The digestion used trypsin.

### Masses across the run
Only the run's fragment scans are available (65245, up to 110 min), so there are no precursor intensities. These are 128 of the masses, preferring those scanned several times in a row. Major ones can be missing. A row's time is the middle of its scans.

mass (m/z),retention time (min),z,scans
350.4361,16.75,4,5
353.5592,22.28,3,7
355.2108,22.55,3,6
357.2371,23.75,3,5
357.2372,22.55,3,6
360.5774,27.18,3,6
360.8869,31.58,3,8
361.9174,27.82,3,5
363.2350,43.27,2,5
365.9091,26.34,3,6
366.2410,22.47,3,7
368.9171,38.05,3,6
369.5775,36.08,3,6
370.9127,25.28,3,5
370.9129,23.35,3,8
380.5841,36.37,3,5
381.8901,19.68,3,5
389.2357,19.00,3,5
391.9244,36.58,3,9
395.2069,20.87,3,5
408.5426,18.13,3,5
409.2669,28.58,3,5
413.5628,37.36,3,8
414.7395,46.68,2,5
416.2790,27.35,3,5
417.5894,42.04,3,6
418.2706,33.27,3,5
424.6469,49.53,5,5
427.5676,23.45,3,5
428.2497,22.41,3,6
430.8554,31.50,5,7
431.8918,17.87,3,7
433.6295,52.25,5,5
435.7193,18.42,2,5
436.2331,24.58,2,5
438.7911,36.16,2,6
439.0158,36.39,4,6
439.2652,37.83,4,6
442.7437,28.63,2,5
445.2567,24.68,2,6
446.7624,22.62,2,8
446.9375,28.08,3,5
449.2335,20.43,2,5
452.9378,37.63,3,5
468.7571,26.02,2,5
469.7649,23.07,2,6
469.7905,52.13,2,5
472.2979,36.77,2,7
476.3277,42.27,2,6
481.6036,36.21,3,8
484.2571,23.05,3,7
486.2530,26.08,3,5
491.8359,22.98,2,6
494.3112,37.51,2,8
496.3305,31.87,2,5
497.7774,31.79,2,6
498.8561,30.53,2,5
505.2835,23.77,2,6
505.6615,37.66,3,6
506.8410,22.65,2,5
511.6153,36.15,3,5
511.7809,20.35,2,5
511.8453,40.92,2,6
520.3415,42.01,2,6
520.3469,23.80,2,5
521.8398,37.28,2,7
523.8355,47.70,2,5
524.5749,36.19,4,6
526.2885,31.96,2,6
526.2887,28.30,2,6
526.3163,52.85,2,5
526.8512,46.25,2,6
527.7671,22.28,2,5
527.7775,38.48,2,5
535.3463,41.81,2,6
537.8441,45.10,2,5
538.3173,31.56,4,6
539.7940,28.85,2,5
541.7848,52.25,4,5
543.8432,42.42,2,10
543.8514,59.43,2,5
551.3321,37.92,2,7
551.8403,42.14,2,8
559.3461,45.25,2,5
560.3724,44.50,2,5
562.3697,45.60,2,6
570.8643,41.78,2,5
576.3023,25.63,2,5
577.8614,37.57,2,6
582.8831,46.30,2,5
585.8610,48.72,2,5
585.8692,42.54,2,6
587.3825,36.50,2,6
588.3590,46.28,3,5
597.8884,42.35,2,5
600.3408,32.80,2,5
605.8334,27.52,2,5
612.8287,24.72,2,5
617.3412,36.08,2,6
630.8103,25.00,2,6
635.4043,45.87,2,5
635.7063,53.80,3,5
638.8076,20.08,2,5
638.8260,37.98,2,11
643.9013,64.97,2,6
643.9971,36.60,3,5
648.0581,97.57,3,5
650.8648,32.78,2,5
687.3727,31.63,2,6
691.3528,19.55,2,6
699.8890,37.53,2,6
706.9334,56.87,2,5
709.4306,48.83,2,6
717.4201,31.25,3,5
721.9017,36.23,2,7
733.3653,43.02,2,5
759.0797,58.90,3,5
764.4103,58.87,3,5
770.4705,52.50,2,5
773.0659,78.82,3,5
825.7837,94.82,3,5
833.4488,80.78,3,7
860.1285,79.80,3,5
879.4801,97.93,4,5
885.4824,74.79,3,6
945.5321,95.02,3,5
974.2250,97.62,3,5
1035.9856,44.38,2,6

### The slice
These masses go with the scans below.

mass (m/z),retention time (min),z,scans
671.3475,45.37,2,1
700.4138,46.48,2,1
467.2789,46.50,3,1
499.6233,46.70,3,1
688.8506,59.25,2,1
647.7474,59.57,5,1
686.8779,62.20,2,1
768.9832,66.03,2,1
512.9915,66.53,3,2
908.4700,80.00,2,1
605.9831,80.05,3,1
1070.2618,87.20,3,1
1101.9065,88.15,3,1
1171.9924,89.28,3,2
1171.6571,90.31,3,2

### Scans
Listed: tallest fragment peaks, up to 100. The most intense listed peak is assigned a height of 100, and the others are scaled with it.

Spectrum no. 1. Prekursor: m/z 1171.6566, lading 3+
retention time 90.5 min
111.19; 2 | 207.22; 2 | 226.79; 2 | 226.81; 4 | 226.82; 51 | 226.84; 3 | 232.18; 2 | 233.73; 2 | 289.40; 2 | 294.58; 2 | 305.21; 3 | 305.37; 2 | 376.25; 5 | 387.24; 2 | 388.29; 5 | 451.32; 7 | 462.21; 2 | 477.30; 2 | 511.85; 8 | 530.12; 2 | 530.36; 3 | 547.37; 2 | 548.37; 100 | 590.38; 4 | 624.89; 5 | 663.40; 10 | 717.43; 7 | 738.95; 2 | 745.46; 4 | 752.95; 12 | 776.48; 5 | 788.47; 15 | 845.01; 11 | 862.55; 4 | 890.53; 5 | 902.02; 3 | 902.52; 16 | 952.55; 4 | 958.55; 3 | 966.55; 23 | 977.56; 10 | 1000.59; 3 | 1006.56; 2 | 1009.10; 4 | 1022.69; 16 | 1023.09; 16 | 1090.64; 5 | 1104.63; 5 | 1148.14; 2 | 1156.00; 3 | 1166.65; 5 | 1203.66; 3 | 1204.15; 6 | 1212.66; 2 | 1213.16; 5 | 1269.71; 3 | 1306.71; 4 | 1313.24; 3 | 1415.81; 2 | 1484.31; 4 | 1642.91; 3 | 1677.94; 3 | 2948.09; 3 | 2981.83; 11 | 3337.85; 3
Rank 1: (tmtpro)-ATLK(tmtpro)PEGQAALDQLYSQLSNLDPK(tmtpro) 90%
Fragment assignments: intact tag (305.21), b_1 (376.25), y_1 (451.32), b_2 (477.30), b_4 2+ (511.85), y_2-H2O (530.36), y_2 (548.37), b_3 (590.38), b_6 2+ (624.89), y_3 (663.40), b_8 2+ (717.43), b_9 2+ (752.95), y_4 (776.48), b_10 2+ (788.47), b_11 2+ (845.01), y_5 (890.53), b_12 2+ (902.52), b_13 2+ (966.55), y_6 (977.56), b_4 (1022.69), b_14 2+ (1023.09), y_7 (1090.64), b_15 2+ (1104.63), b_16 2+ (1148.14), b_17-NH3 2+ (1203.66), b_17-NH3 2+ iso1 (1204.15)

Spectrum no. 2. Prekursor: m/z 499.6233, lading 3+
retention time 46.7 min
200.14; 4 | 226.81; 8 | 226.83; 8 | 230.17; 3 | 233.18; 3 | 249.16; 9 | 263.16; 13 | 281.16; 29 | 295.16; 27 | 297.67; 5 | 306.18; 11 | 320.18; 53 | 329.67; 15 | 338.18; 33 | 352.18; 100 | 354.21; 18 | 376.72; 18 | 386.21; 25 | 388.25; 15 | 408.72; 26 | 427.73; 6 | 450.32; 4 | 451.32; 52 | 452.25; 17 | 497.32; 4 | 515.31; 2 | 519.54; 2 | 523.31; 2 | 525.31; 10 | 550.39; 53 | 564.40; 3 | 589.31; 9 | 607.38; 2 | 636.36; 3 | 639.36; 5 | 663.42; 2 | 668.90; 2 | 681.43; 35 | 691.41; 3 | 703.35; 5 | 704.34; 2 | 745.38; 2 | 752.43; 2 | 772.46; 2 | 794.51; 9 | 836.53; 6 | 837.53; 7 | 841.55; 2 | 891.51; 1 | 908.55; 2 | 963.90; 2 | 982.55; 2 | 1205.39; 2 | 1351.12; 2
Rank 1: (tmtpro)-M(ox)HNLMVK(tmtpro) 99%
Fragment assignments: b_2 2+ (295.16), b_3 2+ (352.18), b_4 2+ (408.72), y_1 (451.32), b_1 (452.25), y_6 2+ (523.31), b_2-CH4SO (525.31), y_2 (550.39), b_2 (589.31), b_3-CH4SO (639.36), y_3-H2O (663.42), y_3 (681.43), b_3 (703.35), b_4-CH4SO (752.43), y_4 (794.51), y_5 (908.55)

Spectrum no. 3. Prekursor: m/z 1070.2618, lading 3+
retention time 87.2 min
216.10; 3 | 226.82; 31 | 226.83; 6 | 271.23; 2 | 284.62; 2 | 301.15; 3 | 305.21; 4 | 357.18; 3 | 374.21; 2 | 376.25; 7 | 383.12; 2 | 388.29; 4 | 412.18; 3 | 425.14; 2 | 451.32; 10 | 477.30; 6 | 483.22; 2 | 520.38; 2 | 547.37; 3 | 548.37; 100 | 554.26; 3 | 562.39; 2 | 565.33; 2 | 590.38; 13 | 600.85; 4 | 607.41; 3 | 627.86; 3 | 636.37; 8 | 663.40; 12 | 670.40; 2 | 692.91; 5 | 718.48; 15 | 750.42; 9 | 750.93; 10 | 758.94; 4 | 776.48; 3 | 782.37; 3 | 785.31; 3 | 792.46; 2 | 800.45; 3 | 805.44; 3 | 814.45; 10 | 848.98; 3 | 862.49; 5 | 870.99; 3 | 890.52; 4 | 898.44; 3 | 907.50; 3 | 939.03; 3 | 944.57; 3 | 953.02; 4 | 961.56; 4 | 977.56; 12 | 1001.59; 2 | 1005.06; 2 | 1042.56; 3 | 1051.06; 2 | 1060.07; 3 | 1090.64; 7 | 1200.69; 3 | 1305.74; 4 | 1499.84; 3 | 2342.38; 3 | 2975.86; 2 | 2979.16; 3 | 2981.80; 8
Compared with scan 1, the neutral mass is about 304.18 Da lighter. The peaks in common include scan 1's y_1, y_2, y_3, y_4, y_5, y_6 and y_7. Moved by the same mass, divided by the ion's charge: scan 1's b_8 2+ to 565.33, b_9 2+ to 600.85, b_10 2+ to 636.37, b_11 2+ to 692.91, b_12 2+ to 750.42.
Rank 1: ATLK(tmtpro)PEGQAALDQLYSQLSNLDPK(tmtpro) 99%
Fragment assignments: int SQ (216.10), intact tag (305.21), int LDQ (357.18), int PEGQ (412.18), y_1 (451.32), int PEGQA (483.22), y_2 (548.37), int PEGQAA (554.26), b_8 2+ (565.33), b_9 2+ (600.85), b_10-NH3 2+ (627.86), b_10 2+ (636.37), y_3 (663.40), b_11 2+ (692.91), b_4 (718.48), b_12 2+ (750.42), b_12 2+ iso1 (750.93), y_4 (776.48), b_13-H2O 2+ (805.44), b_13 2+ (814.45), b_14-NH3 2+ (862.49), b_14 2+ (870.99), y_5 (890.52), b_6 (944.57), y_6 (977.56), b_7 (1001.59), b_17-H2O 2+ (1051.06), b_17 2+ (1060.07), y_7 (1090.64), b_9 (1200.69), y_9 (1305.74), b_12 (1499.84)

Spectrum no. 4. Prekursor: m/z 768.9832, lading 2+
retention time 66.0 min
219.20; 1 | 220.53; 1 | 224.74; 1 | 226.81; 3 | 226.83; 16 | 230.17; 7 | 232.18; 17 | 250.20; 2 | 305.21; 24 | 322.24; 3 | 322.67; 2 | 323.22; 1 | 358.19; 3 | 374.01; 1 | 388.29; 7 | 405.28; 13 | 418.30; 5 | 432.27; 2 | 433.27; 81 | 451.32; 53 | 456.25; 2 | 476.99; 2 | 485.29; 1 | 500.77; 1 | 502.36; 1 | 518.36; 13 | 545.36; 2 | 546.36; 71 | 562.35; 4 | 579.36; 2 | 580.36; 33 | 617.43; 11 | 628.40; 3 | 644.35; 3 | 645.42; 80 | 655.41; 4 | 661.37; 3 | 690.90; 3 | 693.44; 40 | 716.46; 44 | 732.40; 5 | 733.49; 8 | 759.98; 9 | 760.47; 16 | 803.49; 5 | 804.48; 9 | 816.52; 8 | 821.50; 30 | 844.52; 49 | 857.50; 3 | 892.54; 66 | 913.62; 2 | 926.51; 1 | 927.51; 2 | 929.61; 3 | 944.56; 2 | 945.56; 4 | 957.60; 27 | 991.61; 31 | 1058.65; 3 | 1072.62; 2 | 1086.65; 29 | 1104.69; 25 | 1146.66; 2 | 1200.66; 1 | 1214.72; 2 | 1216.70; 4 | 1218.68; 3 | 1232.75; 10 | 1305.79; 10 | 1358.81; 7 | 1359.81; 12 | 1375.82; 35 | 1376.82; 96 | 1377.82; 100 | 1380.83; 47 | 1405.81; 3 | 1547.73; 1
Rank 1: (tmtpro)-QLVAQLEK(tmtpro) 99%
Fragment assignments: intact tag (305.21), a_1 (405.28), b_1 (433.27), y_1 (451.32), a_2 (518.36), b_2 (546.36), y_2-H2O (562.35), y_2 (580.36), a_3 (617.43), b_3-NH3 (628.40), b_3 (645.42), y_3 (693.44), b_4 (716.46), precursor-H2O 2+ (759.98), precursor-NH3 2+ (760.47), y_4-H2O (803.49), y_4-NH3 (804.48), a_5 (816.52), y_4 (821.50), b_5 (844.52), y_5 (892.54), a_6 (929.61), b_6 (957.60), y_6 (991.61), a_7 (1058.65), b_7 (1086.65), y_7 (1104.69)

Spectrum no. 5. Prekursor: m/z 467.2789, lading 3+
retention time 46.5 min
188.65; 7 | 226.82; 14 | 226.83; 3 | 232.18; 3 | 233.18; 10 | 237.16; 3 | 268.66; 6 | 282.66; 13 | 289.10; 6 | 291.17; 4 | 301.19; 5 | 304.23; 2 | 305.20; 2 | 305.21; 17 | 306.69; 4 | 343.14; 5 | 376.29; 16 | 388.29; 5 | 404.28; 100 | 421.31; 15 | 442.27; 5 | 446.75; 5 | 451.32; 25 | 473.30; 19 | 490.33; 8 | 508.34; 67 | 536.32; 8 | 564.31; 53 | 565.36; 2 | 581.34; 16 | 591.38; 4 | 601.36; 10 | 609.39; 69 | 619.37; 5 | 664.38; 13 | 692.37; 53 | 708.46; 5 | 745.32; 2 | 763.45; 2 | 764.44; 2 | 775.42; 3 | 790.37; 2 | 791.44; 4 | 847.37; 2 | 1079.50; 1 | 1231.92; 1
Rank 1: (tmtpro)-VC(cam)QVTGK(tmtpro) 99%
Fragment assignments: int C(cam)Q (289.10), y_3 2+ (305.20), intact tag (305.21), a_1 (376.29), b_1 (404.28), y_1 (451.32), y_2-H2O (490.33), y_2 (508.34), a_2 (536.32), b_2 (564.31), y_3-H2O (591.38), y_3 (609.39), a_3 (664.38), b_3 (692.37), y_4 (708.46), a_4 (763.45), b_4 (791.44)

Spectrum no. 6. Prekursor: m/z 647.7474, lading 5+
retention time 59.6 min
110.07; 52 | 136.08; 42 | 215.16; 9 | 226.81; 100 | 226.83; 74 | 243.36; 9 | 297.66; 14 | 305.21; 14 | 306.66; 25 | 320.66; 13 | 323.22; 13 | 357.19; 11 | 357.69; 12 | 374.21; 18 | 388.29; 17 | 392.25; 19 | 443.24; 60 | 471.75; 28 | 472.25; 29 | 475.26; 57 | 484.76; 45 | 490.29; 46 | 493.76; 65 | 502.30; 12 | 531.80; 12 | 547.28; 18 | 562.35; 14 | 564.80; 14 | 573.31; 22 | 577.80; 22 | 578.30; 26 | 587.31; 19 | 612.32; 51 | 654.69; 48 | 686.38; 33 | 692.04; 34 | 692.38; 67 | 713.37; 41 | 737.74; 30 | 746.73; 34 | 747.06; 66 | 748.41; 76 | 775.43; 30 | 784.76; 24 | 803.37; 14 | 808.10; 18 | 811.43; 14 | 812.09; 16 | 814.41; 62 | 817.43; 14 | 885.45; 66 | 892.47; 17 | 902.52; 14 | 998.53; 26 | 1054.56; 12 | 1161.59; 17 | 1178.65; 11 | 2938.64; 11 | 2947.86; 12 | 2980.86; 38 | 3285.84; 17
Rank 1: (tmtpro)-SVAGEHTWPDK(tmtpro)GSLYIATTHTQAR 99%
Fragment assignments: H immonium (110.07), Y immonium (136.08), y_5-H2O 2+ (297.66), intact tag (305.21), y_5 2+ (306.66), y_6 2+ (357.19), y_3 (374.21), b_1 (392.25), b_6 2+ (443.24), y_4 (475.26), b_7-H2O 2+ (484.76), b_7 2+ (493.76), b_3 (562.35), b_8-H2O 2+ (577.80), b_8-H2O 2+ iso1 (578.30), y_5 (612.32), b_14 3+ (692.04), b_14 3+ iso1 (692.38), y_6 (713.37), b_5 (748.41), y_7 (814.41), y_8 (885.45), int PDK(tmtpro)GSL (902.52), y_9 (998.53), y_10 (1161.59)

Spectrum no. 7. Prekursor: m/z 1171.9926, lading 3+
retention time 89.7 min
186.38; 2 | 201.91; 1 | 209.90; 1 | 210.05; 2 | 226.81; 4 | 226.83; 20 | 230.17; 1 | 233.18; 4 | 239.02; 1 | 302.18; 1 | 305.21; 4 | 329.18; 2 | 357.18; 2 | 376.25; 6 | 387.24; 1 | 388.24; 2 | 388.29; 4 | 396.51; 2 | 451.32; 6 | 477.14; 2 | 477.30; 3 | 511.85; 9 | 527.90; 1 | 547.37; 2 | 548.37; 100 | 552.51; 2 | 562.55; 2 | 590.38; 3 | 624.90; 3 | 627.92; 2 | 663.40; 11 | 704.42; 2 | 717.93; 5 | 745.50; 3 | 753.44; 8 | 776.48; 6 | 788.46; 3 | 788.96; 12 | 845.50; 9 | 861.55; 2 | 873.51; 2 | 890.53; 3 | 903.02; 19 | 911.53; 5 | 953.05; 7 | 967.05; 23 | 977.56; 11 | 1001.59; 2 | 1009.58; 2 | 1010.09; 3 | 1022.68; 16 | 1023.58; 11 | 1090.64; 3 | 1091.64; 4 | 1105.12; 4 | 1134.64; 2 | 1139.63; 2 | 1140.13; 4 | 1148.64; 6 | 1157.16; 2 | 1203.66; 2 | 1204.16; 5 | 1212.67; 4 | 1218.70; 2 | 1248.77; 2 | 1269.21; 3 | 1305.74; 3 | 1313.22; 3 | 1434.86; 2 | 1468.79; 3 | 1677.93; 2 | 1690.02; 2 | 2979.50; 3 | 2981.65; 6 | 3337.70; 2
Against scan 1, the neutral mass is about 1.01 Da heavier. Recurring here: that scan's b_6 2+, y_1, y_2, y_3, y_4, y_5, y_6 and y_7. Moved by the same mass, divided by the ion's charge: that scan's b_8 2+ to 717.93, b_9 2+ to 753.44, b_10 2+ to 788.96, b_11 2+ to 845.50, b_12 2+ to 903.02.
Rank 1: (tmtpro)-ATLK(tmtpro)PEGQ(deam)AALDQLYSQLSNLDPK(tmtpro) 95%
Fragment assignments: intact tag (305.21), int SQL (329.18), int LDQ (357.18), b_1 (376.25), y_1 (451.32), b_2 (477.30), b_4 2+ (511.85), y_2 (548.37), b_3 (590.38), b_6 2+ (624.90), y_3 (663.40), b_8 2+ (717.93), b_9 2+ (753.44), y_4 (776.48), b_10 2+ (788.96), b_11 2+ (845.50), y_5-NH3 (873.51), y_5 (890.53), b_12 2+ (903.02), b_13 2+ (967.05), y_6 (977.56), b_4 (1022.68), b_14 2+ (1023.58), y_7 (1090.64), y_7 iso1 (1091.64), b_15 2+ (1105.12), b_16-H2O 2+ (1139.63), b_16-NH3 2+ (1140.13), b_16 2+ (1148.64), b_17-H2O 2+ (1203.66), b_17-NH3 2+ (1204.16), b_17 2+ (1212.67), y_8 (1218.70), b_6 (1248.77), b_18 2+ (1269.21), y_9 (1305.74), b_8 (1434.86), y_10 (1468.79)

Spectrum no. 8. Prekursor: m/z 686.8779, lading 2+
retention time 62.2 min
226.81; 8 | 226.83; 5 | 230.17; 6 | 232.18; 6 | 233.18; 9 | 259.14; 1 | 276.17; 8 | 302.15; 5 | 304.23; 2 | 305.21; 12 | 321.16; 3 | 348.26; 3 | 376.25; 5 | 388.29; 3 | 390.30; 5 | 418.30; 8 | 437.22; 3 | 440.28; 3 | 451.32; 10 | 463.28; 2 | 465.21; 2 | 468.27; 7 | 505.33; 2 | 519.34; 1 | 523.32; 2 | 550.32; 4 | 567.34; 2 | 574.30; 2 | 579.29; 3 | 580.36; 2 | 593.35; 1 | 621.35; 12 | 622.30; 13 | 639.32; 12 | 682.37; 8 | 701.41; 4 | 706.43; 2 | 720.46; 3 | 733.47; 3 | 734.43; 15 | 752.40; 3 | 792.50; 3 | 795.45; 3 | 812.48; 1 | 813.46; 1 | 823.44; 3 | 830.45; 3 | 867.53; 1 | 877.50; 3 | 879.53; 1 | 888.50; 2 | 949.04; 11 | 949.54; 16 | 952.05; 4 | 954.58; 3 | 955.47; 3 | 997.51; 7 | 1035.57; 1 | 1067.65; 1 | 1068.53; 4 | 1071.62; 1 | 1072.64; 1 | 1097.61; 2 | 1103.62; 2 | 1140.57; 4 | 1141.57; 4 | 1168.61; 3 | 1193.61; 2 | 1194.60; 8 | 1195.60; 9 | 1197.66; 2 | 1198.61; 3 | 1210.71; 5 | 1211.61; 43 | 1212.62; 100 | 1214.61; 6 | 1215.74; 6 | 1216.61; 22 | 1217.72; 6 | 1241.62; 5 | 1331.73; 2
Rank 1: (tmtpro)-ASSAIPGFYR 99%
Fragment assignments: intact tag (305.21), y_2-NH3 (321.16), a_1 (348.26), b_1 (376.25), b_2 (463.28), b_3 (550.32), a_4 (593.35), b_4 (621.35), y_5-NH3 (622.30), y_5 (639.32), a_5 (706.43), b_5 (734.43), y_6 (752.40), b_6-H2O (813.46), y_7 (823.44), b_7 (888.50), y_9 (997.51), b_8 (1035.57)

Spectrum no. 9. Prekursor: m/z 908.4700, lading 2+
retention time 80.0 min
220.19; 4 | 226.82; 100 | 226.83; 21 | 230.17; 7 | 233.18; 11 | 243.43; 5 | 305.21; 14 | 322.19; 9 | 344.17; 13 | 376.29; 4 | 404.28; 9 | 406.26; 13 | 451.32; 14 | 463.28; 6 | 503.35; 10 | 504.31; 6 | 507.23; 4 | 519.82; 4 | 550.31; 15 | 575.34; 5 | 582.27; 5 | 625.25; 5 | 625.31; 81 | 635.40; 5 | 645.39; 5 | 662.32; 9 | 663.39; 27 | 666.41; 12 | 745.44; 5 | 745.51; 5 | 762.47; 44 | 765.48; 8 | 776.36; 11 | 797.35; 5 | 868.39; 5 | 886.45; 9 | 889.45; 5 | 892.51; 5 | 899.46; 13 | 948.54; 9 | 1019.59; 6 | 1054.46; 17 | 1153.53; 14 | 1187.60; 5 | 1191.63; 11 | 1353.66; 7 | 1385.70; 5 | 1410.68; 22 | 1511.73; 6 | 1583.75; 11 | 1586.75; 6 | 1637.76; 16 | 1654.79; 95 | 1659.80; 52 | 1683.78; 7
Rank 1: (tmtpro)-TGSLVWAGDTYWR 99%
Fragment assignments: intact tag (305.21), y_2-NH3 (344.17), b_1 (406.26), b_2 (463.28), y_3-NH3 (507.23), b_3 (550.31), y_4 (625.31), a_4 (635.40), b_4-H2O (645.39), b_4 (663.39), b_5 (762.47), y_6 (797.35), y_7 (868.39), precursor-H2O 2+ (899.46), b_6 (948.54), b_7 (1019.59), y_8 (1054.46), y_9 (1153.53), b_9 (1191.63), y_11 (1353.66), y_12 (1410.68)

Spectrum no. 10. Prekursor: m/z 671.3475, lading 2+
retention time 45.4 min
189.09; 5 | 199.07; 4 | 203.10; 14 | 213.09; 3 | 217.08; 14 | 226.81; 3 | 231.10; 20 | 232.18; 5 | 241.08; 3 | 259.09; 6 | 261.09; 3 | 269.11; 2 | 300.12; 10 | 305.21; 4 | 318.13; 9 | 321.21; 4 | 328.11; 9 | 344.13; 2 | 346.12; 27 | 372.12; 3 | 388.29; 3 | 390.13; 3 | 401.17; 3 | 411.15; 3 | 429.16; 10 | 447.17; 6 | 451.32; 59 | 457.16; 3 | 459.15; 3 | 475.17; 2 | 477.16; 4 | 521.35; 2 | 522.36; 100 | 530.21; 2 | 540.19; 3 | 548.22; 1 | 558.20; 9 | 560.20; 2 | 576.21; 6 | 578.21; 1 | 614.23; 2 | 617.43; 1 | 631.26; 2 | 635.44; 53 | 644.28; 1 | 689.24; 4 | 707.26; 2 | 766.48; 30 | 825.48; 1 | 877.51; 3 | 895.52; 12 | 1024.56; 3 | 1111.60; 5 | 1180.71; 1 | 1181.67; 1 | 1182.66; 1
Rank 1: TESEEMLAK(tmtpro) 99%
Fragment assignments: int ES-CO (189.09), int ES-H2O (199.07), a_2 (203.10), b_2-H2O (213.09), int ES (217.08), b_2 (231.10), int EE-H2O (241.08), int EE (259.09), int EM (261.09), b_3-H2O (300.12), intact tag (305.21), b_3 (318.13), int ESE-H2O (328.11), int ESE (346.12), int EEM-H2O (372.12), int EEM (390.13), b_4-H2O (429.16), b_4 (447.17), y_1 (451.32), int ESEE (475.17), int SEEM (477.16), y_2 (522.36), a_5 (548.22), b_5-H2O (558.20), b_5 (576.21), y_3-H2O (617.43), y_3 (635.44), b_6-H2O (689.24), b_6 (707.26), y_4 (766.48), y_5-H2O (877.51), y_5 (895.52), y_6 (1024.56), y_7 (1111.60)

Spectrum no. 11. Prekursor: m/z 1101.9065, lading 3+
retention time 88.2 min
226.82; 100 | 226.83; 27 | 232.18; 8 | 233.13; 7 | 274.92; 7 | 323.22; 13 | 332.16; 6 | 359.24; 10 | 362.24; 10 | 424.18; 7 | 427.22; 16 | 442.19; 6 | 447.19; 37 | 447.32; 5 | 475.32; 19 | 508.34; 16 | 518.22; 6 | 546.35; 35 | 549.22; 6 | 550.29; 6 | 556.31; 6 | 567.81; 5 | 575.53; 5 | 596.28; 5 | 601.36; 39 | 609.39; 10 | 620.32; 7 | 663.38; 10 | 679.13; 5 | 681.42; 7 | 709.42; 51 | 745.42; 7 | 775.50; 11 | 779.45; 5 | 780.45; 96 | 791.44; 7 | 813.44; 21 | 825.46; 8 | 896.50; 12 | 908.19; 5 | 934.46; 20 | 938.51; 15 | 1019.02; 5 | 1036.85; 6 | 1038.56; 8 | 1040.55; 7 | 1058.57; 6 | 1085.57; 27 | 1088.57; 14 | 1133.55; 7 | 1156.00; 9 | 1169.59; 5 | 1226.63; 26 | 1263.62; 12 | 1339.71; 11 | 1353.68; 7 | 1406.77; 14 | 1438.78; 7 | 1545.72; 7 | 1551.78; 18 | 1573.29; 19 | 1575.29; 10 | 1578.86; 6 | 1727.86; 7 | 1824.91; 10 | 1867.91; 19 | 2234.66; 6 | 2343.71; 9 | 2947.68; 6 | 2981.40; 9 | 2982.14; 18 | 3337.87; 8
Rank 1: (tmtpro)-MNIQFFPGTADEAPTLDLAAADTTGK(tmtpro) 90%
Fragment assignments: y_2 (508.34), b_2 (550.29), y_9-NH3 2+ (567.81), y_3 (609.39), b_3 (663.38), b_4 (791.44), y_5 (825.46), y_6 (896.50), b_5 (938.51), y_8 (1038.56), b_6 (1085.57)

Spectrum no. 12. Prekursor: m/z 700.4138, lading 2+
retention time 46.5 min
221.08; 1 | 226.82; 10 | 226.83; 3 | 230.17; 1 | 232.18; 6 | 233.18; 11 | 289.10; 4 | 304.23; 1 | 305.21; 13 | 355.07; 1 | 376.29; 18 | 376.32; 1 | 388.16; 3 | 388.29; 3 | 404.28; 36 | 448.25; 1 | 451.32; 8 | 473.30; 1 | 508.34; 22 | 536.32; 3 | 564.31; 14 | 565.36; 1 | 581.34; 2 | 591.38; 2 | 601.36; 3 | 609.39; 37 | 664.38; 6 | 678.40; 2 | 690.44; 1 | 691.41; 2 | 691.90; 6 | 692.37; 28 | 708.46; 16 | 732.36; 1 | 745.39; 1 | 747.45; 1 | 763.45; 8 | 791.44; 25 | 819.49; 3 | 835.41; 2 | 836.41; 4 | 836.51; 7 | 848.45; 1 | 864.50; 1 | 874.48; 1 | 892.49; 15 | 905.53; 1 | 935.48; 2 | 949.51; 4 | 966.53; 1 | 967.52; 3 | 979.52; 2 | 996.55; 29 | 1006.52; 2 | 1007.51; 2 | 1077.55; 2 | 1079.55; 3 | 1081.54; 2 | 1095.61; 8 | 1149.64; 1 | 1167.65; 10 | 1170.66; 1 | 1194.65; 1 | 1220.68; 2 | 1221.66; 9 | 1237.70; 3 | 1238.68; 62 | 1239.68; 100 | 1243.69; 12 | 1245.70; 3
Same neutral mass as scan 5, at another charge and at about the same time. Shared peaks include that scan's b_1, b_2, b_3, b_4, y_1, y_2, y_3 and y_4.
Rank 1: (tmtpro)-VC(cam)QVTGK(tmtpro) 99%
Fragment assignments: int C(cam)Q (289.10), intact tag (305.21), a_1 (376.29), int C(cam)QV (388.16), b_1 (404.28), y_1 (451.32), y_2 (508.34), a_2 (536.32), b_2 (564.31), y_3-H2O (591.38), y_3 (609.39), a_3 (664.38), y_4-H2O (690.44), precursor-H2O 2+ (691.41), precursor-NH3 2+ (691.90), b_3 (692.37), y_4 (708.46), a_4 (763.45), b_4 (791.44), y_5-NH3 (819.49), y_5 (836.51), a_5 (864.50), b_5-H2O (874.48), b_5 (892.49), b_6 (949.51), y_6-NH3 (979.52), y_6 (996.55)

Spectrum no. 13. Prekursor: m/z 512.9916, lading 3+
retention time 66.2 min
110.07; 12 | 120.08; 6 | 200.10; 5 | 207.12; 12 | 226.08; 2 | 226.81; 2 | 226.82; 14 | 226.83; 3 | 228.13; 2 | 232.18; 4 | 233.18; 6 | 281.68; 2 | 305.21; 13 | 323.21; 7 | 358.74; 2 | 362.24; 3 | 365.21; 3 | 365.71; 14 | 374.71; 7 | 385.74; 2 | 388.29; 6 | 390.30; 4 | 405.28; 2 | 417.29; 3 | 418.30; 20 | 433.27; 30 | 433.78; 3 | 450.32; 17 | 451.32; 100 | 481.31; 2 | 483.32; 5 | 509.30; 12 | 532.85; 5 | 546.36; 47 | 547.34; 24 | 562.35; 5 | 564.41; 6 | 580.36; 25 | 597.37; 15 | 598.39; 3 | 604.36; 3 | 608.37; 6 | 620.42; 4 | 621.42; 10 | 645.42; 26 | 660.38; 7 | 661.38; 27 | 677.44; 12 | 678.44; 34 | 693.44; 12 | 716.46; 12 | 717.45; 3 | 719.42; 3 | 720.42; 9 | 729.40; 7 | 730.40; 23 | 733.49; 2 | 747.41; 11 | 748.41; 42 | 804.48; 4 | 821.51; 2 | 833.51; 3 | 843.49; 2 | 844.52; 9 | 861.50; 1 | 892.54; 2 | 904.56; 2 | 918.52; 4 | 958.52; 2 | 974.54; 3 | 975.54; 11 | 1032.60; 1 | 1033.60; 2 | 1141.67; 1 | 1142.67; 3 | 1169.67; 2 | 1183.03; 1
The same neutral mass as scan 4, at another charge and at about the same time. The peaks in common include scan 4's b_3, b_4, b_5, y_1, y_2, y_3, y_4 and y_5.
Rank 1: (tmtpro)-QLVAQLEK(tmtpro) 99%
Fragment assignments: y_2-H2O 2+ (281.68), intact tag (305.21), a_1 (405.28), b_1 (433.27), y_1 (451.32), b_2 (546.36), y_2-H2O (562.35), y_2 (580.36), b_3 (645.42), y_3 (693.44), b_4 (716.46), y_4-NH3 (804.48), y_4 (821.51), b_5 (844.52), y_5 (892.54)
Apparently also in the isolation window: (tmtpro)-LENSLGGIK(tmtpro), 3+, precursor 513.65. Ions: b_2 (547.34), y_2 (564.41), y_3 (621.42), b_3 (661.38), y_4 (678.44), b_4 (748.41), b_5 (861.50), b_6 (918.52), b_7 (975.54)

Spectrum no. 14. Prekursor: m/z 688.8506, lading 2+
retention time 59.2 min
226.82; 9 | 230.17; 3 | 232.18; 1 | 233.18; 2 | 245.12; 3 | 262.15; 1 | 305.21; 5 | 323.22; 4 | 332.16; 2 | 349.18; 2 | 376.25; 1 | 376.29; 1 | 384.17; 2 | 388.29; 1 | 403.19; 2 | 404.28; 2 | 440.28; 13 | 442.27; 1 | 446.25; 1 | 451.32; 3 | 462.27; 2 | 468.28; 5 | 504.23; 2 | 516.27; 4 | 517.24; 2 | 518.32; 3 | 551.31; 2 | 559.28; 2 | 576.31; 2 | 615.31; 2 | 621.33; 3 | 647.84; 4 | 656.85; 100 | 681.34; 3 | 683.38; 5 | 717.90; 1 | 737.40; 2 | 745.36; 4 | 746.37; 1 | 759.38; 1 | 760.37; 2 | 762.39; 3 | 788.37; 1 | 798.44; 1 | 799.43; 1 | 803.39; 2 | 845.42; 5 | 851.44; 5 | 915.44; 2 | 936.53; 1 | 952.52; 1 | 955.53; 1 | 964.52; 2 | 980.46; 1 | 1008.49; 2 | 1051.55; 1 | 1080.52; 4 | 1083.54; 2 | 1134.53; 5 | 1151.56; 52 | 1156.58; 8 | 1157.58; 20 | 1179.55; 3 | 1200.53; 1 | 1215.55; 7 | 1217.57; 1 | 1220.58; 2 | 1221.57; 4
Rank 1: (tmtpro)-YM(ox)WNLSSR 90%
Fragment assignments: y_2-NH3 (245.12), y_2 (262.15), intact tag (305.21), y_3-NH3 (332.16), y_3 (349.18), a_1 (440.28), y_4 (462.27), b_1 (468.28), b_2-CH4SO (551.31), y_5-NH3 (559.28), y_5 (576.31), b_2 (615.31), precursor-CH4SO 2+ (656.85), b_3-CH4SO (737.40), y_6-NH3 (745.36), y_6 (762.39), y_7-CH4SO (845.42), b_4-CH4SO (851.44), b_4 (915.44), b_5-CH4SO (964.52), b_6-CH4SO (1051.55)

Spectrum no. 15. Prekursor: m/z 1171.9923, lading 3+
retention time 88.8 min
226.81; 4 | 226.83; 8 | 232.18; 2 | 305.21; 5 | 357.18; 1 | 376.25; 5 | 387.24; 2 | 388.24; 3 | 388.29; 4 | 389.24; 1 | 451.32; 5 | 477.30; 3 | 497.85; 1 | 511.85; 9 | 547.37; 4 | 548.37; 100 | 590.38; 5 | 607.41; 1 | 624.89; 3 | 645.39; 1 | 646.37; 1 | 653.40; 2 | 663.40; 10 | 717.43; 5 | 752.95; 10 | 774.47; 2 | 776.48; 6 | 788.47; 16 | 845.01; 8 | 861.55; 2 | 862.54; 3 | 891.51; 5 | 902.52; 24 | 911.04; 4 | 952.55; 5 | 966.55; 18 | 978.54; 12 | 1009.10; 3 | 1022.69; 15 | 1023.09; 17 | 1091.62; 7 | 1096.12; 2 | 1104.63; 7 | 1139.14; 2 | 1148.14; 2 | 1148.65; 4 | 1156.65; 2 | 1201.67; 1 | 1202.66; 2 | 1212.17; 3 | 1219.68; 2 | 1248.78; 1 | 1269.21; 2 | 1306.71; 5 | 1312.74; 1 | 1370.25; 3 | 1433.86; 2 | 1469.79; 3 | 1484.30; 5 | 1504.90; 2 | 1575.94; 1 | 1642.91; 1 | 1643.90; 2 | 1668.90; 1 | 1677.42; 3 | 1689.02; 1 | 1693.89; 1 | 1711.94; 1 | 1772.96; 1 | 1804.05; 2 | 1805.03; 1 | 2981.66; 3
Same precursor as scan 7. A modification may sit on another residue here, which would move the fragments between the two sites. Recurring here: scan 7's b_4, b_4 2+, b_6, b_6 2+, y_1, y_2, y_3 and y_4.
Rank 1: (tmtpro)-ATLK(tmtpro)PEGQAALDQLYSQLSN(deam)LDPK(tmtpro) 99%
Fragment assignments: intact tag (305.21), int LDQ (357.18), b_1 (376.25), y_1 (451.32), b_2 (477.30), b_4 2+ (511.85), y_2 (548.37), b_3 (590.38), b_6 2+ (624.89), y_3-H2O (645.39), y_3-NH3 (646.37), b_7 2+ (653.40), y_3 (663.40), b_8 2+ (717.43), b_9 2+ (752.95), y_4 (776.48), b_10 2+ (788.47), b_11 2+ (845.01), y_5 (891.51), b_12 2+ (902.52), b_13 2+ (966.55), y_6 (978.54), b_4 (1022.69), b_14 2+ (1023.09), y_7 (1091.62), b_15-NH3 2+ (1096.12), b_15 2+ (1104.63), b_16-H2O 2+ (1139.14), b_16 2+ (1148.14), b_16 2+ iso1 (1148.65), y_8-H2O (1201.67), y_8-NH3 (1202.66), b_17 2+ (1212.17), y_8 (1219.68), b_6 (1248.78), y_9 (1306.71), b_8 (1433.86), y_10 (1469.79), b_9 (1504.90), b_10 (1575.94), b_11 (1689.02), y_12-NH3 (1693.89), b_12 (1804.05)

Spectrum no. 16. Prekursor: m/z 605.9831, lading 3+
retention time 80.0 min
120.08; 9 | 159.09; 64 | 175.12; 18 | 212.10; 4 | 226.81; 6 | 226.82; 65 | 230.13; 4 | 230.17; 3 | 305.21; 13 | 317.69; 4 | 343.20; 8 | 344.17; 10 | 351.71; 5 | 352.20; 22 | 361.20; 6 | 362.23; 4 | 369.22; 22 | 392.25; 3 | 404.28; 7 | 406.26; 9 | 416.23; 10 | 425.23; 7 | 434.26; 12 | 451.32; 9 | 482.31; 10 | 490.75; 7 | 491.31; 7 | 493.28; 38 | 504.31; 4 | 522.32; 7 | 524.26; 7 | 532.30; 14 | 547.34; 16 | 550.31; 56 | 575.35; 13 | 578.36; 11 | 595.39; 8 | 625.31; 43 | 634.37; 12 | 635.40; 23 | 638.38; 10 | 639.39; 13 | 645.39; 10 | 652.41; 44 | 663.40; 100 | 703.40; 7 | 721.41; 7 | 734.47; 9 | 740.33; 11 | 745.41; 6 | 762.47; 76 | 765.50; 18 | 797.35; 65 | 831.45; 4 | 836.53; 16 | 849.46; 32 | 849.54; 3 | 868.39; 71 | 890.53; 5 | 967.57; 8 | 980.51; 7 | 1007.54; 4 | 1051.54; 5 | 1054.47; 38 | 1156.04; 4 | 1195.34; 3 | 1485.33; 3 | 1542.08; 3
The same neutral mass as scan 9, at another charge and at about the same time. The peaks in common include that scan's b_1, b_3, b_4, b_5, y_4, y_6, y_7 and y_8.
Rank 1: (tmtpro)-TGSLVWAGDTYWR 99%
Fragment assignments: W immonium (159.09), y_1 (175.12), intact tag (305.21), y_2-NH3 (344.17), y_2 (361.20), b_1 (406.26), a_3 (522.32), y_3 (524.26), b_3-H2O (532.30), b_3 (550.31), y_4 (625.31), a_4 (635.40), b_4-H2O (645.39), b_4 (663.40), a_5 (734.47), y_5 (740.33), b_5 (762.47), y_6 (797.35), y_7 (868.39), y_8 (1054.47)
Apparently also in the isolation window: (tmtpro)-ELSSQMAIGLLPPR, 3+, precursor 606.02. Ions: y_3 (369.22), y_4 (482.31), b_2 (547.34), y_5 (595.39), b_3 (634.37), y_6 (652.41), b_4 (721.41), y_7 (765.50), y_8 (836.53), b_5 (849.46), y_9 (967.57), b_6 (980.51), b_7 (1051.54)

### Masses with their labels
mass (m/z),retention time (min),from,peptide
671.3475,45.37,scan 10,TESEEMLAK(tmtpro)
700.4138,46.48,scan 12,(tmtpro)-VC(cam)QVTGK(tmtpro)
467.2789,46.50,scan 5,(tmtpro)-VC(cam)QVTGK(tmtpro)
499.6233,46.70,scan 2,(tmtpro)-M(ox)HNLMVK(tmtpro)
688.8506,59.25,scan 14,(tmtpro)-YM(ox)WNLSSR
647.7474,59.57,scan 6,(tmtpro)-SVAGEHTWPDK(tmtpro)GSLYIATTHTQAR
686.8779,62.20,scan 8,(tmtpro)-ASSAIPGFYR
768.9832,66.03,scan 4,(tmtpro)-QLVAQLEK(tmtpro)
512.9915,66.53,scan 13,(tmtpro)-QLVAQLEK(tmtpro)
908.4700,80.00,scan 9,(tmtpro)-TGSLVWAGDTYWR
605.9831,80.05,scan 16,(tmtpro)-TGSLVWAGDTYWR
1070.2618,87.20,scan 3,ATLK(tmtpro)PEGQAALDQLYSQLSNLDPK(tmtpro)
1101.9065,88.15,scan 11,(tmtpro)-MNIQFFPGTADEAPTLDLAAADTTGK(tmtpro)
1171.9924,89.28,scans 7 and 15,(tmtpro)-ATLK(tmtpro)PEGQAALDQLYSQLSN(deam)LDPK(tmtpro)
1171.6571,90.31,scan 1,(tmtpro)-ATLK(tmtpro)PEGQAALDQLYSQLSNLDPK(tmtpro)